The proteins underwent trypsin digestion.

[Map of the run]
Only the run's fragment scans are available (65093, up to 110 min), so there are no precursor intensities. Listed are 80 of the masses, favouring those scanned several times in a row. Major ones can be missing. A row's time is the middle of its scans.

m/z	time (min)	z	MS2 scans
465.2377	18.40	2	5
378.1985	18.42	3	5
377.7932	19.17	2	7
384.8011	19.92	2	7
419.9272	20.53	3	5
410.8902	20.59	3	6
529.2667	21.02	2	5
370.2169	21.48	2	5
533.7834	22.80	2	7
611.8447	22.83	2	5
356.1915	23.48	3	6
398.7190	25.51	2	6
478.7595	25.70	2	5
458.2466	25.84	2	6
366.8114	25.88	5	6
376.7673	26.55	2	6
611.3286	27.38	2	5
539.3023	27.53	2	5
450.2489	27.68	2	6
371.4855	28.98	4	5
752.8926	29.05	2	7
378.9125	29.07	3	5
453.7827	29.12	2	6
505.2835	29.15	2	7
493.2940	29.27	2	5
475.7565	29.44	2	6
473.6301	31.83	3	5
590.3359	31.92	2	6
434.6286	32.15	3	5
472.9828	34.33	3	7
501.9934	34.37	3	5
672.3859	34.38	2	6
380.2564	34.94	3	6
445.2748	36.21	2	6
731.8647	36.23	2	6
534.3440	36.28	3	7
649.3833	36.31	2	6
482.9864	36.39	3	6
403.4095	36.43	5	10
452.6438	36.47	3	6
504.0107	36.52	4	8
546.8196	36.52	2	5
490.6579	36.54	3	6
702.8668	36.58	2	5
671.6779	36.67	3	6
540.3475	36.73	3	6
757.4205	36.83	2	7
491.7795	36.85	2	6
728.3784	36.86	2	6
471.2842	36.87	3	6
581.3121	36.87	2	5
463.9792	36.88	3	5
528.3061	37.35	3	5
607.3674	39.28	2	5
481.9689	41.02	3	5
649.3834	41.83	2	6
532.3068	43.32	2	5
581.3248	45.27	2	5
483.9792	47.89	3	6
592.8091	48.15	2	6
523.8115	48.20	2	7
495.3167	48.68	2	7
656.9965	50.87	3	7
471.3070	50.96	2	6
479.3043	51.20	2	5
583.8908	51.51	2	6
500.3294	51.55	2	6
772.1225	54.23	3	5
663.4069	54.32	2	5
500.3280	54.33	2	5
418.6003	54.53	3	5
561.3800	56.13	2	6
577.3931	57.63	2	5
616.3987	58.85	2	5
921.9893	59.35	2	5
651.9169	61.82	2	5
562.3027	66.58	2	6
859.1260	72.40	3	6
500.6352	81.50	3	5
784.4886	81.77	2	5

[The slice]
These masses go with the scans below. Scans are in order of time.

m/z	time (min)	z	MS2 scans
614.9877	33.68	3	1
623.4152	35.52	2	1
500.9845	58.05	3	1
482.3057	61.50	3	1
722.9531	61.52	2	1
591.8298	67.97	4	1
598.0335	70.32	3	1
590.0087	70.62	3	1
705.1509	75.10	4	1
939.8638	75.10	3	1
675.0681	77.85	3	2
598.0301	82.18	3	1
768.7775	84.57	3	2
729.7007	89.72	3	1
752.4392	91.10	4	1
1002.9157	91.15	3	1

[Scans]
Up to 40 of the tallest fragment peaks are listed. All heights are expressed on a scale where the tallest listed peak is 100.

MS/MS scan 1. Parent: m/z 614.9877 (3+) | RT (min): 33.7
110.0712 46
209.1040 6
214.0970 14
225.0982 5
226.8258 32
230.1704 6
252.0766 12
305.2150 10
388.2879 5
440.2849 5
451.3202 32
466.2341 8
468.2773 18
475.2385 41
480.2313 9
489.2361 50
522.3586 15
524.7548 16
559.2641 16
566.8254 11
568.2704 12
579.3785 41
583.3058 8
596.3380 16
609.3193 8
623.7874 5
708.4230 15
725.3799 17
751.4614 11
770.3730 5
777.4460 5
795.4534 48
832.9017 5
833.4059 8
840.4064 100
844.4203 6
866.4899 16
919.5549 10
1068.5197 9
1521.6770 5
Peak assignments: 451.3202 [y1] | 522.3586 [y2] | 579.3785 [y3] | 708.4230 [y4] | 795.4534 [y5] | 866.4899 [y6] | 468.2773 [b1] | 596.3380 [b2] | 725.3799 [b3] | 840.4064 [b4] | 489.2361 [b5++] | 524.7548 [b6++] | 568.2704 [b7++] | 777.4460 [y5-H2O] | 480.2313 [b5-H2O++] | 559.2641 [b7-H2O++] | 623.7874 [b8-H2O++] | 440.2849 [a1] | 209.1040 [int(HA)] | 110.0712 [imm H] | 305.2150 [intact tag]
Best candidate: [TMTpro]-YQEDHASEGAK[TMTpro]
Confidence: 0.99

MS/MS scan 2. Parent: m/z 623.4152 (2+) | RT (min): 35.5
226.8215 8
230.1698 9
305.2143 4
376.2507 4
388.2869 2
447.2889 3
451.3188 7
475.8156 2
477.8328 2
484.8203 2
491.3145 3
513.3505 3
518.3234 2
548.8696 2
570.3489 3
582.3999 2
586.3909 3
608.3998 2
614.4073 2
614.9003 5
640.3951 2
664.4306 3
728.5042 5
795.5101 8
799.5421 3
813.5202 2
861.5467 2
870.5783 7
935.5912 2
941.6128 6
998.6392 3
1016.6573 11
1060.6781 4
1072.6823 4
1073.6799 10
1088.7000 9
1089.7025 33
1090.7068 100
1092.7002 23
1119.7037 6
Peak assignments: no assignments
Best candidate: none found

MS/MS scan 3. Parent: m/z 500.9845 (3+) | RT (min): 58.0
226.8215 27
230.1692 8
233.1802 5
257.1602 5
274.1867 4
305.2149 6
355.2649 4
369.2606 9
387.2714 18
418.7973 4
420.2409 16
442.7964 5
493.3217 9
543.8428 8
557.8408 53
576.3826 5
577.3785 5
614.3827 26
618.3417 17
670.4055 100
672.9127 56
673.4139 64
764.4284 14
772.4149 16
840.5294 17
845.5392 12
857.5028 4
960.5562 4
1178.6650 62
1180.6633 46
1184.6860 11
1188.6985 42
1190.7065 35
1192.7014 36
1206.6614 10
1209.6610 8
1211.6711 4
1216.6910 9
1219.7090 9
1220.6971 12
Peak assignments: 274.1867 [y2] | 387.2714 [y3] | 764.4284 [y6] | 369.2606 [b1++] | 442.7964 [b2++] | 493.3217 [b3++] | 557.8408 [b4++] | 614.3827 [b5++] | 257.1602 [y2-NH3] | 305.2149 [intact tag]
Best candidate: [TMTpro]-K[TMTpro]FTEIVR
Confidence: 0.98

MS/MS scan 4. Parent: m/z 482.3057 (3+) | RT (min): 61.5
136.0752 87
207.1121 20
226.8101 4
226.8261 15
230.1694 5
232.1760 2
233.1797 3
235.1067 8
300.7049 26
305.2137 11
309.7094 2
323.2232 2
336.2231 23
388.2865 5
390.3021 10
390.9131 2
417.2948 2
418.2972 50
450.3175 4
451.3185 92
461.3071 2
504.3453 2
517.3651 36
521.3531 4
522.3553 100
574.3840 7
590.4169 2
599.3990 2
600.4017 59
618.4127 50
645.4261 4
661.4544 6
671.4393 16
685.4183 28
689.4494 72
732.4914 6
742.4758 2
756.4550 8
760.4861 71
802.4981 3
Peak assignments: 451.3185 [y1] | 522.3553 [y2] | 685.4183 [y3] | 756.4550 [y4] | 418.2972 [b1] | 517.3651 [b2] | 618.4127 [b3] | 689.4494 [b4] | 760.4861 [b5] | 504.3453 [y2-H2O] | 600.4017 [b3-H2O] | 671.4393 [b4-H2O] | 742.4758 [b5-H2O] | 390.3021 [a1] | 590.4169 [a3] | 661.4544 [a4] | 732.4914 [a5] | 207.1121 [int(AY-CO)] | 235.1067 [int(AY)] | 136.0752 [imm Y] | 305.2137 [intact tag]
Best candidate: [TMTpro]-IVTAAYAK[TMTpro]
Confidence: 0.99

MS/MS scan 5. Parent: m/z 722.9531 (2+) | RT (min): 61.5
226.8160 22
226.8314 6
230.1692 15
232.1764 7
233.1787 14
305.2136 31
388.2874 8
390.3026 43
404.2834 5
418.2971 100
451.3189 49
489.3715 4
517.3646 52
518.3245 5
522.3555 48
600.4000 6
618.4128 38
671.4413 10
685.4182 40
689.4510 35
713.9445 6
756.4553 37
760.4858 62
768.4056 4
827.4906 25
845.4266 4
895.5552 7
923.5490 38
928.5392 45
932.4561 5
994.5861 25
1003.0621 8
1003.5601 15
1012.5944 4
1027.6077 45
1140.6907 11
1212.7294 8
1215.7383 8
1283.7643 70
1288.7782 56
Same neutral mass as scan 4, in a different charge state and at about the same time. Recurring here: scan 4's b2, b3, b4, b5, y1, y2, y3 and y4.
Peak assignments: 451.3189 [y1] | 522.3555 [y2] | 685.4182 [y3] | 756.4553 [y4] | 827.4906 [y5] | 928.5392 [y6] | 1027.6077 [y7] | 418.2971 [b1] | 517.3646 [b2] | 618.4128 [b3] | 689.4510 [b4] | 760.4858 [b5] | 923.5490 [b6] | 994.5861 [b7] | 600.4000 [b3-H2O] | 671.4413 [b4-H2O] | 390.3026 [a1] | 489.3715 [a2] | 895.5552 [a6] | 713.9445 [prec-H2O++] | 305.2136 [intact tag]
Best candidate: [TMTpro]-IVTAAYAK[TMTpro]
Confidence: 0.99

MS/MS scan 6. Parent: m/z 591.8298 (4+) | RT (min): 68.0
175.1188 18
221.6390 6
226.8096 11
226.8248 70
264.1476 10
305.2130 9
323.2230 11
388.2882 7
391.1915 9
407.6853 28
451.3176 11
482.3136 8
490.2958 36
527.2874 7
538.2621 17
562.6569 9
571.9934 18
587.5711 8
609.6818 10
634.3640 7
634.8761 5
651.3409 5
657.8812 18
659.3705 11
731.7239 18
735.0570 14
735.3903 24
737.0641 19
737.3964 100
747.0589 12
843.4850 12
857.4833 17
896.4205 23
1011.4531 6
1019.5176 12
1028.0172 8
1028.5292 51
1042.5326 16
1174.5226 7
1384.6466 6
Peak assignments: 175.1188 [y1] | 391.1915 [y3] | 538.2621 [y4] | 651.3409 [y5] | 896.4205 [y7] | 1011.4531 [y8] | 1174.5226 [y9] | 1384.6466 [y11] | 490.2958 [b7+++] | 857.4833 [b9++] | 571.9934 [b9+++] | 609.6818 [b10+++] | 482.3136 [b3-NH3++] | 587.5711 [prec-NH3++++] | 305.2130 [intact tag]
Best candidate: [TMTpro]-SRK[TMTpro]PIYDMNIFSER
Confidence: 0.99

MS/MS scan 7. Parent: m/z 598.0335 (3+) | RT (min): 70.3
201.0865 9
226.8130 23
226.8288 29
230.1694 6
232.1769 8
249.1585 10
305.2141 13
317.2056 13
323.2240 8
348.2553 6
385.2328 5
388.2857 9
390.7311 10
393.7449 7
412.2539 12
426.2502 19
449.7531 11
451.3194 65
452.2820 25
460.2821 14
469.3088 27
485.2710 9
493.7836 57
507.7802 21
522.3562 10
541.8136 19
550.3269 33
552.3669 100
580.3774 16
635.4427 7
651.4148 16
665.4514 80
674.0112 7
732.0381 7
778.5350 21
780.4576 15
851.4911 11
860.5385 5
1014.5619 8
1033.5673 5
Peak assignments: 451.3194 [y1] | 552.3669 [y2] | 665.4514 [y3] | 778.5350 [y4] | 580.3774 [b2] | 651.4148 [b3] | 780.4576 [b4] | 390.7311 [b4++] | 851.4911 [b5] | 426.2502 [b5++] | 1014.5619 [b6] | 507.7802 [b6++] | 317.2056 [b3-H2O++] | 201.0865 [int(AE)] | 305.2141 [intact tag]
Best candidate: FK[TMTpro]AEAYILTK[TMTpro]
Confidence: 0.99

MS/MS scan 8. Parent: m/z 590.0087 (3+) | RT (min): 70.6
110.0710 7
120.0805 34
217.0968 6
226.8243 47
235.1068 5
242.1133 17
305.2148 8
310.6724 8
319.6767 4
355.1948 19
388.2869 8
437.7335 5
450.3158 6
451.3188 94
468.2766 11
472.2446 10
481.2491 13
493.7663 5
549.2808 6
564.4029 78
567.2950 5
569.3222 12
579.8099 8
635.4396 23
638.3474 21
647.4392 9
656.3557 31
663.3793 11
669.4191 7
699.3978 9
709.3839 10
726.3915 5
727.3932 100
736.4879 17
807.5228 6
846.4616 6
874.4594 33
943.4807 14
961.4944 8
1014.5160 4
Peak assignments: 451.3188 [y1] | 564.4029 [y2] | 635.4396 [y3] | 736.4879 [y4] | 807.5228 [y5] | 468.2766 [b1] | 569.3222 [b2] | 656.3557 [b3] | 727.3932 [b4] | 874.4594 [b5] | 961.4944 [b6] | 638.3474 [b3-H2O] | 709.3839 [b4-H2O] | 943.4807 [b6-H2O] | 1014.5160 [b7-H2O] | 699.3978 [a4] | 846.4616 [a5] | 217.0968 [int(FS-H2O)] | 235.1068 [int(FS)] | 120.0805 [imm F] | 305.2148 [intact tag]
Best candidate: [TMTpro]-YTSAFSATALK[TMTpro]
Confidence: 0.99

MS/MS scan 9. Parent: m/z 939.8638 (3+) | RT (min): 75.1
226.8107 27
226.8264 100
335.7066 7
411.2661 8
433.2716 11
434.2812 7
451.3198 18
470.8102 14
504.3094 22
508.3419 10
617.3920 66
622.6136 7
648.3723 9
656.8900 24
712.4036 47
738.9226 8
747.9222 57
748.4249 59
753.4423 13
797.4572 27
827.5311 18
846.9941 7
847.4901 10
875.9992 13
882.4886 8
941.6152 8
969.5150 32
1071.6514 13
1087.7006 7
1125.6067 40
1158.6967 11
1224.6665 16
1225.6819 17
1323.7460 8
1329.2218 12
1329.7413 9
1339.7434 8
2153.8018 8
Peak assignments: 451.3198 [y1] | 508.3419 [y2] | 753.4423 [y5] | 882.4886 [y6] | 969.5150 [y7] | 1125.6067 [y9] | 1224.6665 [y10] | 1323.7460 [y11] | 433.2716 [b1] | 504.3094 [b2] | 617.3920 [b3] | 827.5311 [b5] | 1071.6514 [b7] | 1158.6967 [b8] | 648.3723 [b9++] | 712.4036 [b10++] | 747.9222 [b11++] | 797.4572 [b12++] | 846.9941 [b13++] | 738.9226 [b11-H2O++] | 748.4249 [b11++ M+1] | 847.4901 [b13++ M+1]
Best candidate: [TMTpro]-QAIPLIMSHQAVVGVSETGSGK[TMTpro]
Confidence: 0.99

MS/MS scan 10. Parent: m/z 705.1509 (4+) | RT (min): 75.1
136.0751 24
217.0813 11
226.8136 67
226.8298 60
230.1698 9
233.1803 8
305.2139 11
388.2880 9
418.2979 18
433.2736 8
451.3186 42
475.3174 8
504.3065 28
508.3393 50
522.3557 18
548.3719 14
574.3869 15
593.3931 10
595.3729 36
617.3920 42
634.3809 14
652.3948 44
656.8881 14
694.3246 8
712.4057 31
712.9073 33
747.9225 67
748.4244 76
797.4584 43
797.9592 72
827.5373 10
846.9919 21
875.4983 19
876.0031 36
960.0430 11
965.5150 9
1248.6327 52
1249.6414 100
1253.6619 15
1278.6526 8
The same neutral mass as scan 9, in a different charge state and at about the same time. Recurring here: scan 9's b3, b5, b10++, b11++, b12++, b13++, y1 and y2.
Peak assignments: 451.3186 [y1] | 508.3393 [y2] | 595.3729 [y3] | 652.3948 [y4] | 433.2736 [b1] | 504.3065 [b2] | 617.3920 [b3] | 827.5373 [b5] | 712.4057 [b10++] | 747.9225 [b11++] | 797.4584 [b12++] | 846.9919 [b13++] | 875.4983 [b14++] | 634.3809 [y4-H2O] | 960.0430 [b16-NH3++] | 305.2139 [intact tag] | 712.9073 [b10++ M+1] | 748.4244 [b11++ M+1] | 797.9592 [b12++ M+1] | 876.0031 [b14++ M+1]
Best candidate: [TMTpro]-QAIPLIMSHQAVVGVSETGSGK[TMTpro]
Confidence: 0.99

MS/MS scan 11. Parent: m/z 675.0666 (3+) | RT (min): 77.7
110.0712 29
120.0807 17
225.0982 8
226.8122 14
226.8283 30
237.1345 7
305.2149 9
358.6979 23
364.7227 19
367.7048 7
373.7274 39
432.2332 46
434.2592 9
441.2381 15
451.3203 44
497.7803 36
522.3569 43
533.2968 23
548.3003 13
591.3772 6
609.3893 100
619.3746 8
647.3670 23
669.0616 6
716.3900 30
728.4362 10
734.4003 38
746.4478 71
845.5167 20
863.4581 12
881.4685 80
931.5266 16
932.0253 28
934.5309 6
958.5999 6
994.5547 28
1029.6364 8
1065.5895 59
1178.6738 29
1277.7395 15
Peak assignments: 451.3203 [y1] | 522.3569 [y2] | 609.3893 [y3] | 746.4478 [y4] | 373.7274 [y4++] | 845.5167 [y5] | 958.5999 [y6] | 1029.6364 [y7] | 434.2592 [b1] | 548.3003 [b2] | 647.3670 [b3] | 734.4003 [b4] | 881.4685 [b5] | 994.5547 [b6] | 1065.5895 [b7] | 1178.6738 [b8] | 1277.7395 [b9] | 591.3772 [y3-H2O] | 728.4362 [y4-H2O] | 364.7227 [y4-H2O++] | 716.3900 [b4-H2O] | 863.4581 [b5-H2O] | 619.3746 [a3] | 669.0616 [prec-H2O+++] | 225.0982 [int(HS)] | 237.1345 [int(VH)] | 110.0712 [imm H] | 120.0807 [imm F] | 305.2149 [intact tag]
Best candidate: [TMTpro]-ENVSFIALVHSAK[TMTpro]
Confidence: 0.99

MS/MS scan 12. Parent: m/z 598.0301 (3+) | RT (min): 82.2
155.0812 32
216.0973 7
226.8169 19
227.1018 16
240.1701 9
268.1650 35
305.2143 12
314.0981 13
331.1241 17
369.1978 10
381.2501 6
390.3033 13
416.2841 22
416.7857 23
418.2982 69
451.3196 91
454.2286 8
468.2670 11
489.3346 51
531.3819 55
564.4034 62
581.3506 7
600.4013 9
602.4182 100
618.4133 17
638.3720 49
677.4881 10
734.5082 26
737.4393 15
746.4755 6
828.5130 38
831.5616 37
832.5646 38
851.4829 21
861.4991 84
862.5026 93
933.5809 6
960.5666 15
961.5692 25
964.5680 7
Peak assignments: 369.1978 [y3] | 468.2670 [y4] | 581.3506 [y5] | 638.3720 [y6] | 737.4393 [y7] | 851.4829 [y8] | 964.5680 [y9] | 418.2982 [b1] | 489.3346 [b2] | 602.4182 [b3] | 828.5130 [b5] | 390.3033 [a1] | 454.2286 [int(PELN)] | 305.2143 [intact tag]
Best candidate: [TMTpro]-LALPELNVGLVHGR
Confidence: 0.99
Further peaks fit a co-eluting peptide: [TMTpro]-IISQDVPGLLK[TMTpro]/3 at m/z 597.71, with 451.3196 [y1] | 531.3819 [b2] | 564.4034 [y2] | 618.4133 [b3] | 677.4881 [y3] | 734.5082 [y4] | 746.4755 [b4] | 831.5616 [y5] | 861.4991 [b5] | 960.5666 [b6]

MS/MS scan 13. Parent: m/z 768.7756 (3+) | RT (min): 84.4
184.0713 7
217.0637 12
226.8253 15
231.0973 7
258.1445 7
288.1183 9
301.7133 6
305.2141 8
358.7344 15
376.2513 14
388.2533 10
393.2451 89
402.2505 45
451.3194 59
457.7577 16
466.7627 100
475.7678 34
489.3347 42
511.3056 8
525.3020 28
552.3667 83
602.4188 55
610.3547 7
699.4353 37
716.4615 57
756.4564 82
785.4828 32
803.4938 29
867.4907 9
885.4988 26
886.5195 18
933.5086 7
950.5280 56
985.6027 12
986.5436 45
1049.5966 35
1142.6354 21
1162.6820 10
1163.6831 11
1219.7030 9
Peak assignments: 451.3194 [y1] | 552.3667 [y2] | 699.4353 [y3] | 756.4564 [y4] | 885.4988 [y5] | 986.5436 [y6] | 1142.6354 [y8] | 376.2513 [b1] | 489.3347 [b2] | 602.4188 [b3] | 716.4615 [b4] | 803.4938 [b5] | 950.5280 [b6] | 1049.5966 [b7] | 1162.6820 [b8] | 1219.7030 [b9] | 867.4907 [y5-H2O] | 785.4828 [b5-H2O] | 933.5086 [b6-NH3] | 985.6027 [b7-CH4SO] | 231.0973 [int(TE)] | 258.1445 [int(GVT)] | 288.1183 [int(TEG)] | 305.2141 [intact tag] | 1163.6831 [b8 M+1]
Best candidate: [TMTpro]-ALLNSM[Oxidation]VIGVTEGFTK[TMTpro]
Confidence: 0.99

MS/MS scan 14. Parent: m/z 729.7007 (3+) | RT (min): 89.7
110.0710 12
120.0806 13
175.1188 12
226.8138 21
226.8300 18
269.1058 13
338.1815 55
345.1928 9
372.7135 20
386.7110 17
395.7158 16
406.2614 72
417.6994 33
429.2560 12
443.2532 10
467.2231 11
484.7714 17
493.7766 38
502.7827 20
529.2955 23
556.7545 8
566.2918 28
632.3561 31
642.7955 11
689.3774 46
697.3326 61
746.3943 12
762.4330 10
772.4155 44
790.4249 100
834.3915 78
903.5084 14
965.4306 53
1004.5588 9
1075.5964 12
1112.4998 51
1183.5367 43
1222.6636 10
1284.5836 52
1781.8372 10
Peak assignments: 175.1188 [y1] | 338.1815 [y2] | 467.2231 [y3] | 566.2918 [y4] | 697.3326 [y5] | 834.3915 [y6] | 417.6994 [y6++] | 965.4306 [y7] | 1112.4998 [y8] | 556.7545 [y8++] | 1183.5367 [y9] | 1284.5836 [y10] | 642.7955 [y10++] | 1781.8372 [y15] | 406.2614 [b1] | 632.3561 [b3] | 689.3774 [b4] | 790.4249 [b5] | 903.5084 [b6] | 1004.5588 [b7] | 1075.5964 [b8] | 1222.6636 [b9] | 772.4155 [b5-H2O] | 762.4330 [a5] | 269.1058 [int(MH)] | 110.0710 [imm H] | 120.0806 [imm F]
Best candidate: [TMTpro]-TPEGTITAFMHMVEYR
Confidence: 0.99

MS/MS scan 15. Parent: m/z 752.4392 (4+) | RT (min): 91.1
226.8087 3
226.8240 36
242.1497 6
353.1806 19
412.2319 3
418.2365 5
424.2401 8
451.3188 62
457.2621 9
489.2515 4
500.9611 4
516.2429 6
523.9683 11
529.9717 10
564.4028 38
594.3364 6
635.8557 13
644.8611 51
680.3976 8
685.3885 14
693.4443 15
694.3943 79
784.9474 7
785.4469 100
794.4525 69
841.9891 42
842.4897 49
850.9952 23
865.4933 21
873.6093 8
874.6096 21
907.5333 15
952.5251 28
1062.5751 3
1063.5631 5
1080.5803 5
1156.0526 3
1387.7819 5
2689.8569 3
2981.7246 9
Peak assignments: 451.3188 [y1] | 564.4028 [y2] | 693.4443 [y3] | 865.4933 [y5] | 952.5251 [y6] | 1080.5803 [y7] | 594.3364 [b8++] | 644.8611 [b9++] | 1387.7819 [b10] | 694.3943 [b10++] | 794.4525 [b12++] | 850.9952 [b13++] | 907.5333 [b14++] | 424.2401 [y5-H2O++] | 1062.5751 [y7-H2O] | 1063.5631 [y7-NH3] | 635.8557 [b9-H2O++] | 685.3885 [b10-H2O++] | 785.4469 [b12-H2O++] | 841.9891 [b13-H2O++] | 242.1497 [int(LQ)] | 842.4897 [b13-H2O++ M+1]
Best candidate: [TMTpro]-SRPELVNSTVISLLLQSGDELK[TMTpro]
Confidence: 0.99

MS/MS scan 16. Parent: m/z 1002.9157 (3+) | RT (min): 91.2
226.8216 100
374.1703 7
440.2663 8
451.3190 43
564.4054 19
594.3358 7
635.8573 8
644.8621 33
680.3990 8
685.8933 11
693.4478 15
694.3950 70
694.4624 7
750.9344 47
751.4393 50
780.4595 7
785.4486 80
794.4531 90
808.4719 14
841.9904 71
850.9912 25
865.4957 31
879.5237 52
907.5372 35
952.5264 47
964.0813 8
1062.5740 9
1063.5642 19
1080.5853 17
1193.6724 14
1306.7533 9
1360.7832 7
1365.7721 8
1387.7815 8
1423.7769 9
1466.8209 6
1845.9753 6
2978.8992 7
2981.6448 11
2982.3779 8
The same neutral mass as scan 15, at another charge and at about the same time. Shared peaks include scan 15's b13++, b14++, y1, y2, y3, y5, y6 and y7.
Peak assignments: 451.3190 [y1] | 564.4054 [y2] | 693.4478 [y3] | 808.4719 [y4] | 865.4957 [y5] | 952.5264 [y6] | 1080.5853 [y7] | 1193.6724 [y8] | 1306.7533 [y9] | 594.3358 [b8++] | 644.8621 [b9++] | 1387.7815 [b10] | 694.3950 [b10++] | 750.9344 [b11++] | 794.4531 [b12++] | 850.9912 [b13++] | 907.5372 [b14++] | 964.0813 [b15++] | 1062.5740 [y7-H2O] | 1063.5642 [y7-NH3] | 635.8573 [b9-H2O++] | 785.4486 [b12-H2O++] | 841.9904 [b13-H2O++] | 751.4393 [b11++ M+1]
Best candidate: [TMTpro]-SRPELVNSTVISLLLQSGDELK[TMTpro]
Confidence: 0.99

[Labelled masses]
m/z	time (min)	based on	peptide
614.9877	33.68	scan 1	[TMTpro]-YQEDHASEGAK[TMTpro]
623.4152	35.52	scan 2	no label
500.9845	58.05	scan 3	[TMTpro]-K[TMTpro]FTEIVR
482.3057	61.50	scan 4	[TMTpro]-IVTAAYAK[TMTpro]
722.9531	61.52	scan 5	[TMTpro]-IVTAAYAK[TMTpro]
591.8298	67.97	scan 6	[TMTpro]-SRK[TMTpro]PIYDMNIFSER
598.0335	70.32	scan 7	FK[TMTpro]AEAYILTK[TMTpro]
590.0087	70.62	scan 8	[TMTpro]-YTSAFSATALK[TMTpro]
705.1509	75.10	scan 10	[TMTpro]-QAIPLIMSHQAVVGVSETGSGK[TMTpro]
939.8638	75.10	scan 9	[TMTpro]-QAIPLIMSHQAVVGVSETGSGK[TMTpro]
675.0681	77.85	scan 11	[TMTpro]-ENVSFIALVHSAK[TMTpro]
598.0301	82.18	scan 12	[TMTpro]-LALPELNVGLVHGR
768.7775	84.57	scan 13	[TMTpro]-ALLNSM[Oxidation]VIGVTEGFTK[TMTpro]
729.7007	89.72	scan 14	[TMTpro]-TPEGTITAFMHMVEYR
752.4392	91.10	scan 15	[TMTpro]-SRPELVNSTVISLLLQSGDELK[TMTpro]
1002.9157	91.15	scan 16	[TMTpro]-SRPELVNSTVISLLLQSGDELK[TMTpro]